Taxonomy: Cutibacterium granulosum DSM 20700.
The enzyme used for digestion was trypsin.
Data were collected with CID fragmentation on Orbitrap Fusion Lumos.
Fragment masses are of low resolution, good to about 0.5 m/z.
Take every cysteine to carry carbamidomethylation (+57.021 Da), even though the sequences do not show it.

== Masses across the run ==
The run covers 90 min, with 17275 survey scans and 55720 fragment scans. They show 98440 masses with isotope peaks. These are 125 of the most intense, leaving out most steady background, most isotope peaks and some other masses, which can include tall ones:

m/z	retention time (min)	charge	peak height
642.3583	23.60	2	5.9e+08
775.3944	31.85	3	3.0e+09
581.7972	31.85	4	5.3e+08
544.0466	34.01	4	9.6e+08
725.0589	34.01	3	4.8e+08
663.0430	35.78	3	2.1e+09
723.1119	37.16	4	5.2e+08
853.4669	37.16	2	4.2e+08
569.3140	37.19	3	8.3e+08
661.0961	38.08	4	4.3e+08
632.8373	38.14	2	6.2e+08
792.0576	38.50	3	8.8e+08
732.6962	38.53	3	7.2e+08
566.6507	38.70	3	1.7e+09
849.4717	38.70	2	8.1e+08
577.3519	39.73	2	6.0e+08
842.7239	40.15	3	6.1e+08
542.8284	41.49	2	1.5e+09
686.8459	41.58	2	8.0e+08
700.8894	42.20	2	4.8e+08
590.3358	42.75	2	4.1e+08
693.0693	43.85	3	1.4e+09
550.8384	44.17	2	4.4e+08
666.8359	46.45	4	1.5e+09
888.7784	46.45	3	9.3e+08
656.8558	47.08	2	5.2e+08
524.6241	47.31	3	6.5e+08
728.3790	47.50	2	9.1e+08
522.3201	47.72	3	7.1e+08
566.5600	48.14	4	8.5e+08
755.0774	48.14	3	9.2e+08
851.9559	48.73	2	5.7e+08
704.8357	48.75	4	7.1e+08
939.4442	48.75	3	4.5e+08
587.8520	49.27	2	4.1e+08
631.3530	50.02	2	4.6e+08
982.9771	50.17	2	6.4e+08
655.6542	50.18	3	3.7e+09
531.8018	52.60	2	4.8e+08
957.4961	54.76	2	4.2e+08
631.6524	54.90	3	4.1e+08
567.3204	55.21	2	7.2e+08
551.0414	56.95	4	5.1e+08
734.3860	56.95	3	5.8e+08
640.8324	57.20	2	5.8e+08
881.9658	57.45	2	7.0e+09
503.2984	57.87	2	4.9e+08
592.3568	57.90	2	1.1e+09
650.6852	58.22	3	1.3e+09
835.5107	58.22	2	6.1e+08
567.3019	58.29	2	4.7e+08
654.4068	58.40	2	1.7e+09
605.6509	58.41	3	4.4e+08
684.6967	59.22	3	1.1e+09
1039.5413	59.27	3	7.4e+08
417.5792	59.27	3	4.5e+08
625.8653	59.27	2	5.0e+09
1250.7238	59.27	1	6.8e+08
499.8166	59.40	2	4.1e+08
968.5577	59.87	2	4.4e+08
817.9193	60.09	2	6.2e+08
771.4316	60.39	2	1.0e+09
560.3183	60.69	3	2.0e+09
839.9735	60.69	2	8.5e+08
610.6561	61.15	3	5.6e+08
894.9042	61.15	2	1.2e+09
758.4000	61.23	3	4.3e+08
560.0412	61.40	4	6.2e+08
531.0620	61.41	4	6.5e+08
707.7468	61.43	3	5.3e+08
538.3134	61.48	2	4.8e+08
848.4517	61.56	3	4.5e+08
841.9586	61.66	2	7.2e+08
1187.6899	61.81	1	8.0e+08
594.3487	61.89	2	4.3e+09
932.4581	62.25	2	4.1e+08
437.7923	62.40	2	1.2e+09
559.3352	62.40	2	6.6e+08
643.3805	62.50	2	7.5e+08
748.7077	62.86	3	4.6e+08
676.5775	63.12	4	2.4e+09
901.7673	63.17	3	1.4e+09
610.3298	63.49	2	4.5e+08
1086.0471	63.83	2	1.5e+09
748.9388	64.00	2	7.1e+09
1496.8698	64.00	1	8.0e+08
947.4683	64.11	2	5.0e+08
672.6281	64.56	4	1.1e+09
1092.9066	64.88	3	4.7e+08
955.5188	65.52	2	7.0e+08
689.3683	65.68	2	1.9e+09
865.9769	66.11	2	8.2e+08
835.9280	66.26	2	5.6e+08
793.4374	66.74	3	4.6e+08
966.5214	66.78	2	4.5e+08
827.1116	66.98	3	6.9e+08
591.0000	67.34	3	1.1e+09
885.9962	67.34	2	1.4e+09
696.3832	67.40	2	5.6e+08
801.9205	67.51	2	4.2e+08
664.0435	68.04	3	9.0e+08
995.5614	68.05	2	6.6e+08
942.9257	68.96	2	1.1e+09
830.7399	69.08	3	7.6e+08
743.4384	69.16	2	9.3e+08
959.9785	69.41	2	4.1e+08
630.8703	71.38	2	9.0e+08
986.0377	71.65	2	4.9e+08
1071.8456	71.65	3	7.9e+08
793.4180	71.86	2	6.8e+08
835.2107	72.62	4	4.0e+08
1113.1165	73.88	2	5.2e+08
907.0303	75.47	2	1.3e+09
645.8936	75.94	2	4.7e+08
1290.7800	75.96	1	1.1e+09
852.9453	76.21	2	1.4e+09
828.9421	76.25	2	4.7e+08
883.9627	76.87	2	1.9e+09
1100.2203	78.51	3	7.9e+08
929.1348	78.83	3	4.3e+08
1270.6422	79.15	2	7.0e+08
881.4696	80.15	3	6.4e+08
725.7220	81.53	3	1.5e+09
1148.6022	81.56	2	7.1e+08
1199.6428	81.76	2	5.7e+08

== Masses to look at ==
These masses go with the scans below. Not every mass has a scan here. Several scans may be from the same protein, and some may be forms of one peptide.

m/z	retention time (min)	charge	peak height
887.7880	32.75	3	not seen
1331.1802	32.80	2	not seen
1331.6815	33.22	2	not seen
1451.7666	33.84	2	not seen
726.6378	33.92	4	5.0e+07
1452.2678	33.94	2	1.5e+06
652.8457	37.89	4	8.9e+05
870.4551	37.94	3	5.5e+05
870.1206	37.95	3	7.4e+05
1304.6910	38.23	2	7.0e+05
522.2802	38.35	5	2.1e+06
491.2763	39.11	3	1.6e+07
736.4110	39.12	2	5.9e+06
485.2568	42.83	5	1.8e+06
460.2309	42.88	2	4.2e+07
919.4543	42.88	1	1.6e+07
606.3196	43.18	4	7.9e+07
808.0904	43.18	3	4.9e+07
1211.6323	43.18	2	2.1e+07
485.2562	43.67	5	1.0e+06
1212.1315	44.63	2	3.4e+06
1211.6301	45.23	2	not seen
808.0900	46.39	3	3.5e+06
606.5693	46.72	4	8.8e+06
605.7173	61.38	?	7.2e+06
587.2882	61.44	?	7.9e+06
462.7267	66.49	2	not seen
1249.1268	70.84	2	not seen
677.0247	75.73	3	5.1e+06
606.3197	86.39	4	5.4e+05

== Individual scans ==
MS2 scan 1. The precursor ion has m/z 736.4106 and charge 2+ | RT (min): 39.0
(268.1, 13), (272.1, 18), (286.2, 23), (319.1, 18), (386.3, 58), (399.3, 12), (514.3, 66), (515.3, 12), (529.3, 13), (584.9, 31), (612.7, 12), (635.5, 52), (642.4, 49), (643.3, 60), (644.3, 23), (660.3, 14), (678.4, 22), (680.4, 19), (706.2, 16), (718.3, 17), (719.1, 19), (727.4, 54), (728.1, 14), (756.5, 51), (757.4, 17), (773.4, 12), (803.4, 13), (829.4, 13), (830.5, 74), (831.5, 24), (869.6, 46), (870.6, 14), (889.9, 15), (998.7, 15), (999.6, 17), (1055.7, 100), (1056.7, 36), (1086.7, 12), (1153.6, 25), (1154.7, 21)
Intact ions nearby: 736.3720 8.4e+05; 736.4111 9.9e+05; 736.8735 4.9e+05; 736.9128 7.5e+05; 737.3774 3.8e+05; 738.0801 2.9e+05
Labelled peaks: 272.1 -> y2 | 386.3 -> y3 | 514.3 -> y4 | 643.3 -> y5 | 756.5 -> y6 | 869.6 -> y7 | 998.7 -> y8 | 1055.7 -> y9 | 584.9 -> y10^2 | 635.5 -> y11^2 | 829.4 -> b8 | 1086.7 -> b10 | 286.2 -> b3-18 | 399.3 -> b4-18 | 727.4 -> precursor-18^2 | 515.3 -> y4 isotope | 644.3 -> y5 isotope | 757.4 -> y6 isotope | 870.6 -> y7 isotope | 1056.7 -> y9 isotope
Suggested sequence: TTTIGELLEKNPR [99%]

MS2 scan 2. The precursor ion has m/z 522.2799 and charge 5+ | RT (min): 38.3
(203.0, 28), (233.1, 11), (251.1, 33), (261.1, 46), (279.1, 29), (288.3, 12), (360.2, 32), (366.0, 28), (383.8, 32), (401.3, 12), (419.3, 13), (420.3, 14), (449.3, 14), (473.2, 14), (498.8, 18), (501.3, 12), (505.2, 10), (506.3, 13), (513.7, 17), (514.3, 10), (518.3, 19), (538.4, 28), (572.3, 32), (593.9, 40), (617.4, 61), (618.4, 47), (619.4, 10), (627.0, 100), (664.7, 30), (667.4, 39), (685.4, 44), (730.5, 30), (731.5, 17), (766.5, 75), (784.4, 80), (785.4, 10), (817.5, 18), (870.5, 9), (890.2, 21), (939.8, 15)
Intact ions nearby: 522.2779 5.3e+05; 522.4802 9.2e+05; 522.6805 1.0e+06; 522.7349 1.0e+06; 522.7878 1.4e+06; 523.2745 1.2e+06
Labelled peaks: 419.3 -> y4 | 518.3 -> y5 | 617.4 -> y6 | 730.5 -> y7 | 366.0 -> y7^2 | 420.3 -> b7^2 | 890.2 -> b16^2 | 593.9 -> b16^3 | 939.8 -> b17^2 | 627.0 -> b17^3 | 664.7 -> b18^3 | 288.3 -> y3-17 | 401.3 -> y4-18 | 501.3 -> y5-17 | 731.5 -> y7 isotope
Suggested sequence: GKHKPQYAPHVDTGDFVIVVNASK [90%]

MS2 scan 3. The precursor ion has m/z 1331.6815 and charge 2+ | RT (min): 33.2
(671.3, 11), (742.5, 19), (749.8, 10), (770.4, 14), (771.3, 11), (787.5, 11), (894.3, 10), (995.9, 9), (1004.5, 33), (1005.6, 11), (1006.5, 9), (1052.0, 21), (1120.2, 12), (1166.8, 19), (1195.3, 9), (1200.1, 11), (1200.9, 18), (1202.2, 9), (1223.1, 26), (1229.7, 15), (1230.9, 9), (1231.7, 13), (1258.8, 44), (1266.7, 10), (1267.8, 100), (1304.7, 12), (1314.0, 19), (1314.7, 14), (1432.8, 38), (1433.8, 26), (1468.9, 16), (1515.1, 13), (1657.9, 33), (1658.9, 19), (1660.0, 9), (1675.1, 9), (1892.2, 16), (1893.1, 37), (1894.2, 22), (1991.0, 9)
Labelled peaks: 1005.6 -> y9 | 1658.9 -> y15 | 1893.1 -> y17 | 1200.9 -> y22^2 | 770.4 -> b7 | 1004.5 -> b9 | 1304.7 -> b12 | 1432.8 -> b13 | 1657.9 -> b15 | 1166.8 -> b21^2 | 1223.1 -> b22^2 | 1258.8 -> b23^2 | 1468.9 -> y13-18 | 742.5 -> a7 | 1433.8 -> b13 isotope | 1660.0 -> y15 isotope | 1894.2 -> y17 isotope
Suggested sequence: VYSGPEHPHTAQKPQPYAITQ(+0.98)IAQ [60%]; alternatively VYSGPEHPHTAQKPQ(+0.98)PYAITQIAQ [20%]; alternatively VYSGPEHPHTAQKPQPYAITQIAQ as its M+1 isotope [5%]

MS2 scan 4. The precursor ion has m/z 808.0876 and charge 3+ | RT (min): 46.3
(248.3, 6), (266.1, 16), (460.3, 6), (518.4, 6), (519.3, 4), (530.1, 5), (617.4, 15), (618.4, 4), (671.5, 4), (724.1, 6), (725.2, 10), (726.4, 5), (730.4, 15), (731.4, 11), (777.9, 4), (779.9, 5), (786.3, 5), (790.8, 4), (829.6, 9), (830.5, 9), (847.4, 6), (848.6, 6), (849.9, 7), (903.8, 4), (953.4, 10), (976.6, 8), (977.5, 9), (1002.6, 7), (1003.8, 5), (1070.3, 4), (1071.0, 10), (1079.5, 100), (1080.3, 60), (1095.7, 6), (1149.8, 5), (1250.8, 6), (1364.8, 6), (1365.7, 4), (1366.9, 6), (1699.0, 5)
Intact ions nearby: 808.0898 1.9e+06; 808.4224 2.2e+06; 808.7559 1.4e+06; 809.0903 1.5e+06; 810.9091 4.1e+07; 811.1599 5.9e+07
Compared with scan 2, the neutral mass is about 185.12 Da lighter. Recurring here: scan 2's y5, y6 and y7.
Labelled peaks: 518.4 -> y5 | 617.4 -> y6 | 730.4 -> y7 | 829.6 -> y8 | 976.6 -> y9 | 1364.8 -> y13 | 849.9 -> y16^2 | 1079.5 -> y20^2 | 266.1 -> b2 | 725.2 -> b6 | 530.1 -> b9^2 | 903.8 -> b16^2 | 953.4 -> b17^2 | 1002.6 -> b18^2 | 1071.0 -> y20-17^2 | 248.3 -> b2-18 | 618.4 -> y6 isotope | 1365.7 -> y13 isotope
Suggested sequence: HKPQYAPHVDTGDFVIVVNASK [90%]

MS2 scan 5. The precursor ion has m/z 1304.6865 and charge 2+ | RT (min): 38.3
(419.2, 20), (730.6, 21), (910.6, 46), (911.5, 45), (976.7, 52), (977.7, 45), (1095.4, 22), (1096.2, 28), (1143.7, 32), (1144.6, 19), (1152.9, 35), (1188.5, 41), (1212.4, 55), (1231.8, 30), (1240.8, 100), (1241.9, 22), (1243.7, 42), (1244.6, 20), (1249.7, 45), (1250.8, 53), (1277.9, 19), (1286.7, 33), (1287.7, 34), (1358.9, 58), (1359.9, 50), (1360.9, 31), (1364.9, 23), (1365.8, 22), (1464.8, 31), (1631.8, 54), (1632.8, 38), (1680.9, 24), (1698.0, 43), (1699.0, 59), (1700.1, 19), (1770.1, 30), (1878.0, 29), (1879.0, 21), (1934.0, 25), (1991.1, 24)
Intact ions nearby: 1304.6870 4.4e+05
Labelled peaks: 977.7 -> y9 | 1250.8 -> y12 | 1365.8 -> y13 | 1464.8 -> y14 | 1699.0 -> y16 | 1770.1 -> y17 | 1143.7 -> y21^2 | 1212.4 -> y22^2 | 910.6 -> b8 | 1243.7 -> b11 | 1358.9 -> b12 | 730.6 -> b13^2 | 1631.8 -> b15 | 1878.0 -> b17 | 1991.1 -> b18 | 1095.4 -> b20^2 | 1152.9 -> b21^2 | 1188.5 -> b22^2 | 1231.8 -> b23^2 | 1680.9 -> y16-18 | 1244.6 -> b11 isotope | 1359.9 -> b12 isotope | 1632.8 -> b15 isotope | 1700.1 -> y16 isotope | 1879.0 -> b17 isotope
Suggested sequence: GKHKPQYAPHVDTGDFVIVVN(+0.98)ASK [45%]

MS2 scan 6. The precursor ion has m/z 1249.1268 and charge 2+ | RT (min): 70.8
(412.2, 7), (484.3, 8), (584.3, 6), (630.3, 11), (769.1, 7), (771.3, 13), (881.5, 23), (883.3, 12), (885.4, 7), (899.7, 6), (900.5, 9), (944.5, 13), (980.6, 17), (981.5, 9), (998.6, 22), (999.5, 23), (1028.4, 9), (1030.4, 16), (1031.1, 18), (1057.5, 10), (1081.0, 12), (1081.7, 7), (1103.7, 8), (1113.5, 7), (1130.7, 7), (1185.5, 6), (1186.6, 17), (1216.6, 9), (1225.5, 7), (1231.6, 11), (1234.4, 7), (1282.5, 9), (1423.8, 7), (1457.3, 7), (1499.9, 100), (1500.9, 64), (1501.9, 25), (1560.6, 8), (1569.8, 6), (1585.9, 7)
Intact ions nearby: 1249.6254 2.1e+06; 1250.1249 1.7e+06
Labelled peaks: 944.5 -> y9 | 1057.5 -> y10 | 1186.6 -> y11 | 1499.9 -> y14 | 584.3 -> b6 | 998.6 -> b9 | 881.5 -> b8-18 | 980.6 -> b9-18 | 1423.8 -> b13-17 | 1500.9 -> y14 isotope
Suggested sequence: IVGEGQWEVPESELGDLNVIDAK [90%]

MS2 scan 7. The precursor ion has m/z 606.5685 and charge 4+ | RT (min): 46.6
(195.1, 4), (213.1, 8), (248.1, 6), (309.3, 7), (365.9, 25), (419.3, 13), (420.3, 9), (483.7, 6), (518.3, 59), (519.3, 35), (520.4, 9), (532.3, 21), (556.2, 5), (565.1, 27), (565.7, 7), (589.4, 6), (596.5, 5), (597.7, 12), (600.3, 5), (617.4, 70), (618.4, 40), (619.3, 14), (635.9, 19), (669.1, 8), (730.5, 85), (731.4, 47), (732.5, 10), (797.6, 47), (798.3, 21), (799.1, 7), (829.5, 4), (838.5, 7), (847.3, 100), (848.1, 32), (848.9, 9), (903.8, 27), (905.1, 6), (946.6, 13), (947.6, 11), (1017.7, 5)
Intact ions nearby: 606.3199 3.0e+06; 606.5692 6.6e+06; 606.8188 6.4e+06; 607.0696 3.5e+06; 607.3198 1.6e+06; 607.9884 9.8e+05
Labelled peaks: 419.3 -> y4 | 518.3 -> y5 | 617.4 -> y6 | 309.3 -> y6^2 | 730.5 -> y7 | 365.9 -> y7^2 | 829.5 -> y8 | 797.6 -> b14^2 | 532.3 -> b14^3 | 847.3 -> b15^2 | 565.1 -> b15^3 | 903.8 -> b16^2 | 635.9 -> b17^3 | 600.3 -> y6-17 | 248.1 -> b2-18 | 731.4 -> y7 isotope
Suggested sequence: HKPQYAPHVDTGDFVIVVNASK as its M+1 isotope [80%]; alternatively HKPQ(+0.98)YAPHVDTGDFVIVVNASK [10%]

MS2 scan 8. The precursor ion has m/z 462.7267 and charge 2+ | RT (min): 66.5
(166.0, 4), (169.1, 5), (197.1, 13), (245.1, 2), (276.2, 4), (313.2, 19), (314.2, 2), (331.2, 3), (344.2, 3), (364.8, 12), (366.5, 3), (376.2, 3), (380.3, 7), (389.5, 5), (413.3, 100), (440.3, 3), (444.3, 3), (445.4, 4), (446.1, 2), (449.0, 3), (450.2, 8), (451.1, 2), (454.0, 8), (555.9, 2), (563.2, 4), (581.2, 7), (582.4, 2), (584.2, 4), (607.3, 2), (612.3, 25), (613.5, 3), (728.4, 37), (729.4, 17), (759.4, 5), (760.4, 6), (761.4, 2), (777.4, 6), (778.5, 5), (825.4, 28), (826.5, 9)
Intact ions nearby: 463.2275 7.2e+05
Labelled peaks: -
Suggested sequence: not identified

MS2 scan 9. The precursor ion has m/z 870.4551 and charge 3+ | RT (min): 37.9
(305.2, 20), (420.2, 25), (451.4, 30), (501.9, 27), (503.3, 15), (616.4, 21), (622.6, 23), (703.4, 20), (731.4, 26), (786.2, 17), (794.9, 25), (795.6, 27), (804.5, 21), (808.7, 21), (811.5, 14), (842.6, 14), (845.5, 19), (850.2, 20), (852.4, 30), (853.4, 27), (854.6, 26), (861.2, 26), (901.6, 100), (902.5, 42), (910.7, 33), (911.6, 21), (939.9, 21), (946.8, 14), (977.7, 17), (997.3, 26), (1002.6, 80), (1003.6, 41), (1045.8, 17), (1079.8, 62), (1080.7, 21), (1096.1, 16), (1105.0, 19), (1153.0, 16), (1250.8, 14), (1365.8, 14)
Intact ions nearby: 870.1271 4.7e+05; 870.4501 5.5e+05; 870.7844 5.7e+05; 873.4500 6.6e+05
Labelled peaks: 305.2 -> y3 | 420.2 -> y4 | 731.4 -> y7 | 977.7 -> y9 | 1250.8 -> y12 | 1365.8 -> y13 | 850.2 -> y16^2 | 1079.8 -> y20^2 | 808.7 -> y22^3 | 451.4 -> b4 | 910.7 -> b8 | 622.6 -> b11^2 | 939.9 -> b17^2 | 1045.8 -> b19^2 | 1153.0 -> b21^2 | 811.5 -> a7 | 911.6 -> b8 isotope
Suggested sequence: GKHKPQYAPHVDTGDFVIVVN(+0.98)ASK as its M+1 isotope [40%]; alternatively GKHKPQ(+0.98)YAPHVDTGDFVIVVN(+0.98)ASK [40%]

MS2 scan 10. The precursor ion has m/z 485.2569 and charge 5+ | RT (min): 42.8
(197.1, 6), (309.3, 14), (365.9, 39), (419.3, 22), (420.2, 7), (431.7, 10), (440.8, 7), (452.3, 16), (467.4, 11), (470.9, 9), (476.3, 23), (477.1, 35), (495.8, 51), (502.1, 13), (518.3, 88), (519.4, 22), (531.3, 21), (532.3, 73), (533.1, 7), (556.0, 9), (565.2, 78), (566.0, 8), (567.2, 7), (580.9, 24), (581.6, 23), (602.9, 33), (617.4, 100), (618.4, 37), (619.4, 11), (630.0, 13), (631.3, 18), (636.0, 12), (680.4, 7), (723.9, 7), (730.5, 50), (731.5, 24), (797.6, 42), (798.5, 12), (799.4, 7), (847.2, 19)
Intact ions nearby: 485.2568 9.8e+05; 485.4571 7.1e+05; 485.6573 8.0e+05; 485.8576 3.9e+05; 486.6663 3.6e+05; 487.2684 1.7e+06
The same neutral mass as scan 4, at another charge, but 3 min earlier. Shared peaks include that scan's y5, y6 and y7.
Labelled peaks: 419.3 -> y4 | 518.3 -> y5 | 617.4 -> y6 | 309.3 -> y6^2 | 730.5 -> y7 | 365.9 -> y7^2 | 797.6 -> b14^2 | 532.3 -> b14^3 | 847.2 -> b15^2 | 565.2 -> b15^3 | 602.9 -> b16^3 | 636.0 -> b17^3 | 420.2 -> y4 isotope | 519.4 -> y5 isotope | 618.4 -> y6 isotope | 731.5 -> y7 isotope
Suggested sequence: HKPQYAPHVDTGDFVIVVNASK [90%]

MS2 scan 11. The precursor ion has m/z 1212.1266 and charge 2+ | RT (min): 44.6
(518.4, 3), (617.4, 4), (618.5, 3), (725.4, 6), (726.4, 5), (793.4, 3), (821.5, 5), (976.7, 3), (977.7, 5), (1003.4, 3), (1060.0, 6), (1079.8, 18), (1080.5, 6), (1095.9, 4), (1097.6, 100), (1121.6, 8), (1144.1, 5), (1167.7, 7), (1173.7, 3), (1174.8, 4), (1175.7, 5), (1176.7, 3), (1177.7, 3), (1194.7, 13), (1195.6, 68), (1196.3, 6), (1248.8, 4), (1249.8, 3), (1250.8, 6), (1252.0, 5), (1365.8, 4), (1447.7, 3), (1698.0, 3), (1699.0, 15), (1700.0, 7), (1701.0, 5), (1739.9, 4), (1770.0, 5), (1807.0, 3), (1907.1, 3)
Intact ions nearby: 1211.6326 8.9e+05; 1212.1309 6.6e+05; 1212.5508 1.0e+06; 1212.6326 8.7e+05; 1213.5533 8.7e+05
Labelled peaks: -
Suggested sequence: none found

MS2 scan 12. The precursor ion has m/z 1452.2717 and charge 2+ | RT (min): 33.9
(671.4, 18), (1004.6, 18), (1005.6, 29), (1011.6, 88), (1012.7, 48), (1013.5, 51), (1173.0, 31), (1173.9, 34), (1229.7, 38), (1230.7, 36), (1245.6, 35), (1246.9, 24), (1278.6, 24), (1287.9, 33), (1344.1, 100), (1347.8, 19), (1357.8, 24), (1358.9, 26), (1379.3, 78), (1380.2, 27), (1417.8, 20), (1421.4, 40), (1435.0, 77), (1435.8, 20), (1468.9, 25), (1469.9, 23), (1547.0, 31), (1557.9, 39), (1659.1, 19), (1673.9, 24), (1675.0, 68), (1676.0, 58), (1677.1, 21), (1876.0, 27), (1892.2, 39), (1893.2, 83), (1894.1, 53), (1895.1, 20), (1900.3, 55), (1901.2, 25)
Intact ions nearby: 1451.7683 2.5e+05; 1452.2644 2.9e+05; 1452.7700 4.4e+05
Labelled peaks: 1004.6 -> y9 | 1229.7 -> y11 | 1357.8 -> y12 | 1557.9 -> y14 | 1659.1 -> y15 | 1893.2 -> y17 | 1011.6 -> b9 | 1245.6 -> b11 | 1417.8 -> b13 | 1547.0 -> b14 | 1675.0 -> b15 | 1900.3 -> b17 | 1173.0 -> b21^2 | 1344.1 -> b24^2 | 1379.3 -> b25^2 | 1468.9 -> y13-18 | 1876.0 -> y17-17 | 1012.7 -> b9 isotope | 1230.7 -> y11 isotope | 1469.9 -> y13-18 isotope | 1676.0 -> b15 isotope | 1894.1 -> y17 isotope | 1901.2 -> b17 isotope
Suggested sequence: LKVYSGPEHPHTAQ(+0.98)KPQPYAITQIAQ [85%]

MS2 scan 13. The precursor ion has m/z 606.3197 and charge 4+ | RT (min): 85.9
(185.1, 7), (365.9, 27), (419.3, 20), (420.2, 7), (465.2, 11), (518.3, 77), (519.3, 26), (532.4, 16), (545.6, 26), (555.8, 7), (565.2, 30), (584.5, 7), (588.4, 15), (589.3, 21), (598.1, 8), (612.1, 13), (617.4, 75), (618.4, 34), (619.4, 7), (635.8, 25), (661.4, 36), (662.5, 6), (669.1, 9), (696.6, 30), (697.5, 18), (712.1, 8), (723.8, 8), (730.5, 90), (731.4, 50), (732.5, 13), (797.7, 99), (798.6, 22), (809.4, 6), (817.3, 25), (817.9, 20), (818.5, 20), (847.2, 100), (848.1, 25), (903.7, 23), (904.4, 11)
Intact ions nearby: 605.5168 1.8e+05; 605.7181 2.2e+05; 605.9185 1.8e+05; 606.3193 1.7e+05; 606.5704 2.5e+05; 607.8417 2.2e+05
The same neutral mass as scan 10, at another charge, but 43 min later. Shared peaks include that scan's b15^2, b15^3, b17^3, y4, y5, y6, y7 and y7^2.
Labelled peaks: 419.3 -> y4 | 518.3 -> y5 | 617.4 -> y6 | 730.5 -> y7 | 365.9 -> y7^2 | 797.7 -> b14^2 | 847.2 -> b15^2 | 565.2 -> b15^3 | 903.7 -> b16^2 | 635.8 -> b17^3 | 669.1 -> b18^3 | 584.5 -> y17-18^3 | 420.2 -> y4 isotope | 519.3 -> y5 isotope | 618.4 -> y6 isotope | 731.4 -> y7 isotope
Suggested sequence: HKPQYAPHVDTGDFVIVVNASK [90%]

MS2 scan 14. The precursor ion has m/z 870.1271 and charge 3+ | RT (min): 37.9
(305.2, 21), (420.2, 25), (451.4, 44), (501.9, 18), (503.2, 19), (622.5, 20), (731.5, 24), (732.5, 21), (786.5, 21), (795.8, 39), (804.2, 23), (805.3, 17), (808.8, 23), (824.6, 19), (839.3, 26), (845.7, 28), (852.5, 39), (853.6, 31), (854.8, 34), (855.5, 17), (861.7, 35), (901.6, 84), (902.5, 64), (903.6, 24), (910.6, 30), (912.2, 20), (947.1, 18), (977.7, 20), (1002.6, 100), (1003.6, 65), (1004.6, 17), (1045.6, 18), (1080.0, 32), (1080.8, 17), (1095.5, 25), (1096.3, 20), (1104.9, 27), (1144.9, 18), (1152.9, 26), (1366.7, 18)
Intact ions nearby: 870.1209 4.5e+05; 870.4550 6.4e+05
Labelled peaks: 305.2 -> y3 | 420.2 -> y4 | 731.5 -> y7 | 977.7 -> y9 | 1080.0 -> y20^2 | 808.8 -> y22^3 | 451.4 -> b4 | 839.3 -> b7 | 910.6 -> b8 | 622.5 -> b11^2 | 1045.6 -> b19^2 | 1095.5 -> b20^2 | 1152.9 -> b21^2
Suggested sequence: GKHKPQYAPHVDTGDFVIVVN(+0.98)ASK [85%]

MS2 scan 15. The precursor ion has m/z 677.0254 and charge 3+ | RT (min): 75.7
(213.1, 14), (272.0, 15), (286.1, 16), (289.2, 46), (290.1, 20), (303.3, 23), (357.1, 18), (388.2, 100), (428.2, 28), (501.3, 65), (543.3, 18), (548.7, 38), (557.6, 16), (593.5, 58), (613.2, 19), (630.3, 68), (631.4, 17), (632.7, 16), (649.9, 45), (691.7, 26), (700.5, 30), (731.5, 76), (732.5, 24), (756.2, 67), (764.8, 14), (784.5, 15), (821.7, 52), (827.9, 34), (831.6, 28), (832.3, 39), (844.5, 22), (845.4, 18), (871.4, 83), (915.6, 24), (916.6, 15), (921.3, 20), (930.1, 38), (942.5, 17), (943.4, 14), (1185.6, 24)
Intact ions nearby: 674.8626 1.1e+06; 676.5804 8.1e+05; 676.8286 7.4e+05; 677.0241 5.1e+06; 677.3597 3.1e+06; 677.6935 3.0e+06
Labelled peaks: 289.2 -> y2 | 388.2 -> y3 | 501.3 -> y4 | 630.3 -> y5 | 731.5 -> y6 | 844.5 -> y7 | 915.6 -> y8 | 930.1 -> y18^2 | 286.1 -> b3 | 357.1 -> b4 | 428.2 -> b5 | 543.3 -> b6 | 942.5 -> b10 | 1185.6 -> b13 | 593.5 -> b13^2 | 649.9 -> b14^2 | 700.5 -> b15^2 | 764.8 -> b16^2 | 821.7 -> b17^2 | 871.4 -> b18^2 | 613.2 -> y5-17 | 548.7 -> b12-18^2 | 756.2 -> b16-18^2 | 272.0 -> y2-17 or b6^2 | 631.4 -> y5 isotope | 732.5 -> y6 isotope | 916.6 -> y8 isotope
Suggested sequence: AVDAADQSALTAALTELVNR [99%]

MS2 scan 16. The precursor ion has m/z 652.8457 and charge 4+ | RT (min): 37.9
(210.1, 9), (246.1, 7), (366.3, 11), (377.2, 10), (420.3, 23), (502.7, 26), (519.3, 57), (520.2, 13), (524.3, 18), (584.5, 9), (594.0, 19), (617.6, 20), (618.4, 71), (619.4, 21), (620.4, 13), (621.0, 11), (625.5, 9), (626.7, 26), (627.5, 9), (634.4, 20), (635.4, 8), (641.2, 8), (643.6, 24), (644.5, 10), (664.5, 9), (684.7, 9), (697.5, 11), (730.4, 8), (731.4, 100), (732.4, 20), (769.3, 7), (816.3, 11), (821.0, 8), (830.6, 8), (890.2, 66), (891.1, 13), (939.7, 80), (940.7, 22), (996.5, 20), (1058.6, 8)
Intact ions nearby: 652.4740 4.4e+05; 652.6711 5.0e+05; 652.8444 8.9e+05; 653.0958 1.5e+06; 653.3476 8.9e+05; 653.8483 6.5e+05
Against scan 2, this peptide measures about 0.99 Da heavier. Shared peaks include scan 2's b16^2, b16^3, b17^2, b18^3 and y7^2.
Labelled peaks: 420.3 -> y4 | 519.3 -> y5 | 618.4 -> y6 | 731.4 -> y7 | 366.3 -> y7^2 | 830.6 -> y8 | 730.4 -> b13^2 | 890.2 -> b16^2 | 594.0 -> b16^3 | 939.7 -> b17^2 | 996.5 -> b18^2 | 664.5 -> b18^3 | 697.5 -> b19^3 | 520.2 -> y5 isotope | 619.4 -> y6 isotope | 732.4 -> y7 isotope
Suggested sequence: GKHKPQYAPHVDTGDFVIVVN(+0.98)ASK [80%]

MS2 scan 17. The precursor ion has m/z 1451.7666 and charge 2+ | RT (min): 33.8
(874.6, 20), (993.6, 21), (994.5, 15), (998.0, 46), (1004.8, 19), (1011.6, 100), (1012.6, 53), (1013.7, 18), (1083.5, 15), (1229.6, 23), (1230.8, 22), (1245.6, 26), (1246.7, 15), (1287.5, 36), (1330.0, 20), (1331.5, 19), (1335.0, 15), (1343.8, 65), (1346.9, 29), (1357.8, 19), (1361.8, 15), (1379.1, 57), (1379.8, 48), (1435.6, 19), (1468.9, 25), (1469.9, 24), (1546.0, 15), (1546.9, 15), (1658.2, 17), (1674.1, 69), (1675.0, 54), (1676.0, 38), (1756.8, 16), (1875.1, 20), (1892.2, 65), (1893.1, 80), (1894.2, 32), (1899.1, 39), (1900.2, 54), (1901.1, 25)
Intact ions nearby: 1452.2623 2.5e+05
Compared with scan 12, the neutral mass is about 1.01 Da lighter. Shared peaks include that scan's b9, b11, b25^2, y9, y11 and y12.
Labelled peaks: 1004.8 -> y9 | 1229.6 -> y11 | 1357.8 -> y12 | 1658.2 -> y15 | 1892.2 -> y17 | 1331.5 -> y24^2 | 874.6 -> b8 | 1011.6 -> b9 | 1245.6 -> b11 | 1346.9 -> b12 | 1546.0 -> b14 | 1674.1 -> b15 | 1899.1 -> b17 | 1379.1 -> b25^2 | 1468.9 -> y13-17 | 1875.1 -> y17-17 | 993.6 -> b9-18 | 1012.6 -> b9 isotope | 1230.8 -> y11 isotope | 1246.7 -> b11 isotope | 1469.9 -> y13-17 isotope | 1546.9 -> b14 isotope | 1675.0 -> b15 isotope | 1893.1 -> y17 isotope | 1900.2 -> b17 isotope
Suggested sequence: LKVYSGPEHPHTAQKPQPYAITQIAQ [90%]

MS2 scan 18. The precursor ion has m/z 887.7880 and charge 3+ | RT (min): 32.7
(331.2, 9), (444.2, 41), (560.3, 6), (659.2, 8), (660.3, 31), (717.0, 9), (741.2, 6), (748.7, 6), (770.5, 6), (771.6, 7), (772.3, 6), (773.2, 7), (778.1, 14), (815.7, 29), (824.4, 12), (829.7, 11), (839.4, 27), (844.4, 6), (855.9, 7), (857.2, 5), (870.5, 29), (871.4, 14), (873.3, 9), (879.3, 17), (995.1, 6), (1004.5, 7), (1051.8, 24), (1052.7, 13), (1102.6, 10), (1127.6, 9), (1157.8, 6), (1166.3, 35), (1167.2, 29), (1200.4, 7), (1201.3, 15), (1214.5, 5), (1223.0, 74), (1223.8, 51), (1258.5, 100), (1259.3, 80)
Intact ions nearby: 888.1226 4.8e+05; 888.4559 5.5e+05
Relative to scan 12, this peptide measures about 242.19 Da lighter. Shifted by that mass, divided by the ion's charge: scan 12's b21^2 to 1051.8 (b19^2 here), b24^2 to 1223.0 (b22^2 here), b25^2 to 1258.5 (b23^2 here).
Labelled peaks: 331.2 -> y3 | 560.3 -> y5 | 771.6 -> y21^3 | 1200.4 -> y22^2 | 717.0 -> b13^2 | 995.1 -> b18^2 | 1051.8 -> b19^2 | 1166.3 -> b21^2 | 778.1 -> b21^3 | 1223.0 -> b22^2 | 815.7 -> b22^3 | 1258.5 -> b23^2 | 829.7 -> y15^2 or b15^2 | 839.4 -> b23^3 or a8
Suggested sequence: VYSGPEHPHTAQKPQPYAITQIAQ [90%]

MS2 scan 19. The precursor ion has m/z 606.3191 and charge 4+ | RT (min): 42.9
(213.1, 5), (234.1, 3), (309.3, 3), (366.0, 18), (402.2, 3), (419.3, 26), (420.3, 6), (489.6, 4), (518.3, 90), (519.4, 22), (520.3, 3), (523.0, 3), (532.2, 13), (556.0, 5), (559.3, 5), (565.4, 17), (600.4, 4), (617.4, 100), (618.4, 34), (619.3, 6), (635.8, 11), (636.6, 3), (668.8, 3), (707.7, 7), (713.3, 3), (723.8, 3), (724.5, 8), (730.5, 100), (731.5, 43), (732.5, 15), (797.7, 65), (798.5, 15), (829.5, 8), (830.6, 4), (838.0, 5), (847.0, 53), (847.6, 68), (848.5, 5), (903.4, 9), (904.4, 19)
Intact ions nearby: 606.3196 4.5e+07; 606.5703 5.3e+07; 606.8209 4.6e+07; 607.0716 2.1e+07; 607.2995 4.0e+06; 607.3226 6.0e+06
The same neutral mass as scan 10, at another charge and at about the same time. The peaks in common include that scan's b15^3, b17^3, y4, y5, y6, y6^2, y7 and y7^2.
Labelled peaks: 234.1 -> y2 | 419.3 -> y4 | 518.3 -> y5 | 617.4 -> y6 | 309.3 -> y6^2 | 730.5 -> y7 | 366.0 -> y7^2 | 829.5 -> y8 | 797.7 -> b14^2 | 532.2 -> b14^3 | 847.0 -> b15^2 | 565.4 -> b15^3 | 903.4 -> b16^2 | 635.8 -> b17^3 | 402.2 -> y4-17 | 600.4 -> y6-17 | 838.0 -> b15-18^2 | 420.3 -> y4 isotope | 519.4 -> y5 isotope | 618.4 -> y6 isotope | 731.5 -> y7 isotope | 830.6 -> y8 isotope
Suggested sequence: HKPQYAPHVDTGDFVIVVNASK [90%]

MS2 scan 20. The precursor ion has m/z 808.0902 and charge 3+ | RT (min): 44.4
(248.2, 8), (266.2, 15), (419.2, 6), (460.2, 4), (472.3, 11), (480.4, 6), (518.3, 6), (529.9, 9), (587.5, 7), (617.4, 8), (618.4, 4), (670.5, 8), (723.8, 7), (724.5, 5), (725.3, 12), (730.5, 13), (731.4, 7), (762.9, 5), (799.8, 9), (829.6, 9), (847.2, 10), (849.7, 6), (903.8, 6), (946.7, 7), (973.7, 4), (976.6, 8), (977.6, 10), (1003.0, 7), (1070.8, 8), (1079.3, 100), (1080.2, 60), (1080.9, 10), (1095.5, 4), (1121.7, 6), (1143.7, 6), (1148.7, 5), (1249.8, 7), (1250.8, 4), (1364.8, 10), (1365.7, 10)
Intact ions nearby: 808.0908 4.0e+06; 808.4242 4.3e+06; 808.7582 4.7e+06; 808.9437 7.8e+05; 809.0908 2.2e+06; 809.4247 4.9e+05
The same neutral mass as scan 10, in a different charge state, but 2 min later. The peaks in common include scan 10's b15^2, y4, y5, y6 and y7.
Labelled peaks: 419.2 -> y4 | 518.3 -> y5 | 617.4 -> y6 | 730.5 -> y7 | 829.6 -> y8 | 976.6 -> y9 | 1148.7 -> y11 | 1249.8 -> y12 | 1364.8 -> y13 | 849.7 -> y16^2 | 1079.3 -> y20^2 | 266.2 -> b2 | 725.3 -> b6 | 480.4 -> b8^2 | 529.9 -> b9^2 | 587.5 -> b10^2 | 847.2 -> b15^2 | 248.2 -> b2-18 | 618.4 -> y6 isotope | 731.4 -> y7 isotope | 1250.8 -> y12 isotope | 1365.7 -> y13 isotope
Suggested sequence: HKPQYAPHVDTGDFVIVVNASK [99%]

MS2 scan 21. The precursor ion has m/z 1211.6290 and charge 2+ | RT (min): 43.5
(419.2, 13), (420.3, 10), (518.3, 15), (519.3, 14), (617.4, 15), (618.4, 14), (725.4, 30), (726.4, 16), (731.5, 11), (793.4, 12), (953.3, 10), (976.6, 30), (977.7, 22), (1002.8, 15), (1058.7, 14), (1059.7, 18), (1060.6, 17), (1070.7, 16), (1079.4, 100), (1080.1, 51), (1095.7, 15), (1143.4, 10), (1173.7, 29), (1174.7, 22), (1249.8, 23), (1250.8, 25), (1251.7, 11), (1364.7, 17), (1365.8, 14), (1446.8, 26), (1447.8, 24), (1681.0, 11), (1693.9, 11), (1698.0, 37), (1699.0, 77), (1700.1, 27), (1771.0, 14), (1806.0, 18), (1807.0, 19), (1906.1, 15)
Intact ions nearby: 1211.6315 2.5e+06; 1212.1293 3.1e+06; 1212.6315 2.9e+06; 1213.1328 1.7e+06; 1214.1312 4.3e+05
The same neutral mass as scan 4, at another charge, but 3 min earlier. Shared peaks include scan 4's b6, b17^2, b18^2, y5, y6, y9, y13 and y20^2.
Labelled peaks: 419.2 -> y4 | 518.3 -> y5 | 617.4 -> y6 | 976.6 -> y9 | 1249.8 -> y12 | 1364.7 -> y13 | 1698.0 -> y16 | 1079.4 -> y20^2 | 1143.4 -> y21^2 | 725.4 -> b6 | 1058.7 -> b9 | 1173.7 -> b10 | 1446.8 -> b13 | 1806.0 -> b16 | 953.3 -> b17^2 | 1002.8 -> b18^2 | 1059.7 -> b19^2 | 1681.0 -> y16-17 | 726.4 -> b6 isotope | 977.7 -> y9 isotope | 1174.7 -> b10 isotope | 1365.8 -> y13 isotope | 1447.8 -> b13 isotope | 1807.0 -> b16 isotope
Suggested sequence: HKPQYAPHVDTGDFVIVVNASK [90%]

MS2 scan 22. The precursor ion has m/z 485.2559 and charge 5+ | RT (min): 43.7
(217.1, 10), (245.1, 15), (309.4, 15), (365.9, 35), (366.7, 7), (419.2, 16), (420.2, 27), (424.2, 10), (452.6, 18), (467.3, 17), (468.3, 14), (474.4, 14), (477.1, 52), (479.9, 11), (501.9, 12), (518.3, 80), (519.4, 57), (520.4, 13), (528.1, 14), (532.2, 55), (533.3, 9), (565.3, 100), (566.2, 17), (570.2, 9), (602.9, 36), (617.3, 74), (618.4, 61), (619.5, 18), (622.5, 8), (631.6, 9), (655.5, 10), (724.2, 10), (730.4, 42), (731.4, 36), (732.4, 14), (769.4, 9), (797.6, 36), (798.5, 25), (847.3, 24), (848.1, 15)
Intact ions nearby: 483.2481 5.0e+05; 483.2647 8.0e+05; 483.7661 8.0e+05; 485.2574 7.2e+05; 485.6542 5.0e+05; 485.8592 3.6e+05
Same neutral mass as scan 21, in a different charge state and at about the same time. The peaks in common include that scan's y4, y5 and y6.
Labelled peaks: 419.2 -> y4 | 518.3 -> y5 | 617.3 -> y6 | 309.4 -> y6^2 | 730.4 -> y7 | 365.9 -> y7^2 | 797.6 -> b14^2 | 532.2 -> b14^3 | 847.3 -> b15^2 | 565.3 -> b15^3 | 602.9 -> b16^3 | 217.1 -> y2-17 | 724.2 -> b13^2 or y14-17^2
Suggested sequence: HKPQYAPHVDTGDFVIVVNASK [90%]

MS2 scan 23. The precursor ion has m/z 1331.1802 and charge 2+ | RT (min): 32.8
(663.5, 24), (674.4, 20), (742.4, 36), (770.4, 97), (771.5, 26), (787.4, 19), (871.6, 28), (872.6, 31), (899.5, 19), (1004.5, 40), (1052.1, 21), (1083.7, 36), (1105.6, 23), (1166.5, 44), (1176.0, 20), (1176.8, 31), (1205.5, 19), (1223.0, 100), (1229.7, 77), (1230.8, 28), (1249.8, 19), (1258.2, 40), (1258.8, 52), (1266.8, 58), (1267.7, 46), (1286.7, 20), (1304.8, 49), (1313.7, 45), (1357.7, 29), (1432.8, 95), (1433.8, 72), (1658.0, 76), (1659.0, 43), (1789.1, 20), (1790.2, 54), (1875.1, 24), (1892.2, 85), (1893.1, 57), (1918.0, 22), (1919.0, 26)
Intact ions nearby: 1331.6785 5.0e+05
Relative to scan 17, this peptide measures about 241.17 Da lighter. Recurring here: scan 17's y11, y12, y15 and y17. Shifted by that mass, divided by the ion's charge: scan 17's b9 to 770.4 (b7 here), b12 to 1105.6 (b10 here), b14 to 1304.8 (b12 here), b15 to 1432.8 (b13 here), b25^2 to 1258.2 (b23^2 here).
Labelled peaks: 1229.7 -> y11 | 1357.7 -> y12 | 1658.0 -> y15 | 1892.2 -> y17 | 770.4 -> b7 | 1105.6 -> b10 | 1176.8 -> b11 | 1304.8 -> b12 | 1432.8 -> b13 | 1918.0 -> b17 | 1223.0 -> b22^2 | 1258.2 -> b23^2 | 1875.1 -> y17-17 | 1286.7 -> b12-18 | 1004.5 -> b9 or y9 | 771.5 -> b7 isotope | 1230.8 -> y11 isotope | 1433.8 -> b13 isotope | 1659.0 -> y15 isotope | 1893.1 -> y17 isotope | 1919.0 -> b17 isotope
Suggested sequence: VYSGPEHPHTAQKPQPYAITQIAQ [90%]

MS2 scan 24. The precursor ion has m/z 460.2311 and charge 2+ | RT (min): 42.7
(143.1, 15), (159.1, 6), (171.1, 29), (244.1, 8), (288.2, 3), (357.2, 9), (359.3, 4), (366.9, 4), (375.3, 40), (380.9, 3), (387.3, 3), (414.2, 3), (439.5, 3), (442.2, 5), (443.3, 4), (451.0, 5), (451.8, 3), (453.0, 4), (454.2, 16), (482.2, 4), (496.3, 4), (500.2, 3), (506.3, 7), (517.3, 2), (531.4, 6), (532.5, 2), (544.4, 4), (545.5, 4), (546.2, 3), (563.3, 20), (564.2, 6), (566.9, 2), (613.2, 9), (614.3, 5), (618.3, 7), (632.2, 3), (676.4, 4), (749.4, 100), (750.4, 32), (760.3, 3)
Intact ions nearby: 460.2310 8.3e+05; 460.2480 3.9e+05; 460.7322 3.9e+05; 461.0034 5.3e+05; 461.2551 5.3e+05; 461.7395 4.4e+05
Labelled peaks: 244.1 -> y2 | 506.3 -> y4 | 563.3 -> y5 | 749.4 -> y6 | 171.1 -> b2 | 357.2 -> b3 | 414.2 -> b4 | 676.4 -> b6 | 143.1 -> a2 | 517.3 -> a5 | 375.3 -> y3 or y6^2 | 159.1 -> imm(W) | 564.2 -> y5 isotope | 750.4 -> y6 isotope
Suggested sequence: AVWGMMPK [99%]

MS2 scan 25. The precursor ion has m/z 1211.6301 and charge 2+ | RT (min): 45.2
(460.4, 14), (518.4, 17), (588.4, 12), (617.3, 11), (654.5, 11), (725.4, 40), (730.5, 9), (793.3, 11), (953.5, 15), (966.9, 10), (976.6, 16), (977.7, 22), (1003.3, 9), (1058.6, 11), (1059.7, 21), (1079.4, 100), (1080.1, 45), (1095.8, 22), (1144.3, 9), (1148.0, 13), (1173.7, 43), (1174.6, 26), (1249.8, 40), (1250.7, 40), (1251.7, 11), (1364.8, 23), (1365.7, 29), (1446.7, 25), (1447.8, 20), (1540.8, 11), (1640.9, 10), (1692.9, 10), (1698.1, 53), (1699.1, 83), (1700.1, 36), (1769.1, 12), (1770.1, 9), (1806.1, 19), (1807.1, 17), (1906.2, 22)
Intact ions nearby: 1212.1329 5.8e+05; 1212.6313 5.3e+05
The same neutral mass as scan 19, in a different charge state, but 2 min later. The peaks in common include scan 19's y5, y6 and y7.
Labelled peaks: 518.4 -> y5 | 617.3 -> y6 | 730.5 -> y7 | 976.6 -> y9 | 1249.8 -> y12 | 1364.8 -> y13 | 1698.1 -> y16 | 1769.1 -> y17 | 966.9 -> y18^2 | 1079.4 -> y20^2 | 654.5 -> b5 | 725.4 -> b6 | 1058.6 -> b9 | 1173.7 -> b10 | 1446.7 -> b13 | 1692.9 -> b15 | 1806.1 -> b16 | 1059.7 -> b19^2 | 1174.6 -> b10 isotope | 1250.7 -> y12 isotope | 1447.8 -> b13 isotope | 1770.1 -> y17 isotope | 1807.1 -> b16 isotope
Suggested sequence: HKPQYAPHVDTGDFVIVVNASK [99%]

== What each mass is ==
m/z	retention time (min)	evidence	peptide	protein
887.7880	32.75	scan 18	VYSGPEHPHTAQKPQPYAITQIAQ	rplM
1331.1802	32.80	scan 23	VYSGPEHPHTAQKPQPYAITQIAQ	rplM
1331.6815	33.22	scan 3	VYSGPEHPHTAQKPQPYAITQ(+0.98)IAQ (uncertain)	rplM
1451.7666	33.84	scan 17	LKVYSGPEHPHTAQKPQPYAITQIAQ	rplM
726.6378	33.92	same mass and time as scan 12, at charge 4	LKVYSGPEHPHTAQ(+0.98)KPQPYAITQIAQ	rplM
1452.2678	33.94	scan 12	LKVYSGPEHPHTAQ(+0.98)KPQPYAITQIAQ	rplM
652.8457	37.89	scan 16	GKHKPQYAPHVDTGDFVIVVN(+0.98)ASK (uncertain)	rplM, if the peptide is right
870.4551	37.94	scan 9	GKHKPQYAPHVDTGDFVIVVN(+0.98)ASK as its M+1 isotope (only a guess)	rplM, if the peptide is right
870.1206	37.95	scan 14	GKHKPQYAPHVDTGDFVIVVN(+0.98)ASK	rplM
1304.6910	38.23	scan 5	GKHKPQYAPHVDTGDFVIVVN(+0.98)ASK (only a guess)	rplM, if the peptide is right
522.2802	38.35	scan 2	GKHKPQYAPHVDTGDFVIVVNASK	rplM
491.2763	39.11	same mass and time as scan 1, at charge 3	TTTIGELLEKNPR	rplM
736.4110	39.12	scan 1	TTTIGELLEKNPR	rplM
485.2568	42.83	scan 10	HKPQYAPHVDTGDFVIVVNASK	rplM
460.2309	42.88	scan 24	AVWGMMPK	rplM
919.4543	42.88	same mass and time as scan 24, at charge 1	AVWGMMPK	rplM
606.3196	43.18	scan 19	HKPQYAPHVDTGDFVIVVNASK	rplM
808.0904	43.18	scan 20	HKPQYAPHVDTGDFVIVVNASK	rplM
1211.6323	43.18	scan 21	HKPQYAPHVDTGDFVIVVNASK	rplM
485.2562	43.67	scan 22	HKPQYAPHVDTGDFVIVVNASK	rplM
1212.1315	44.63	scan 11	not assigned	-
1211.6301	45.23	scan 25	HKPQYAPHVDTGDFVIVVNASK	rplM
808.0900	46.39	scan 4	HKPQYAPHVDTGDFVIVVNASK	rplM
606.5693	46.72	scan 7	HKPQYAPHVDTGDFVIVVNASK as its M+1 isotope (uncertain)	rplM
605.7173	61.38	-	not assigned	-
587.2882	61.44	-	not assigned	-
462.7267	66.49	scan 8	not assigned	-
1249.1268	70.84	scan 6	IVGEGQWEVPESELGDLNVIDAK	PspA-associated domain-containing protein (A0A9X5R341)
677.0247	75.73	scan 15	AVDAADQSALTAALTELVNR	PspA-associated domain-containing protein (A0A9X5R341)
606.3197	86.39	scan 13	HKPQYAPHVDTGDFVIVVNASK	rplM

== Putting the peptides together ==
- Scans 1, 2, 3, 4, 7, 10, 12, 13, 14, 17, 18, 19, 20, 21, 22, 23, 24 and 25: 6 peptides of Large ribosomal subunit protein uL13 (rplM, U1G9I8). These scans cover residues 38-61, 86-98, 104-111 and 122-147 of its 147 residues. Scans 5, 9 and 16 may belong here too.
- Scans 6 and 15: 2 peptides of PspA-associated domain-containing protein (L860_04815, A0A9X5R341). These scans cover residues 5-27 and 31-50 of its 96 residues.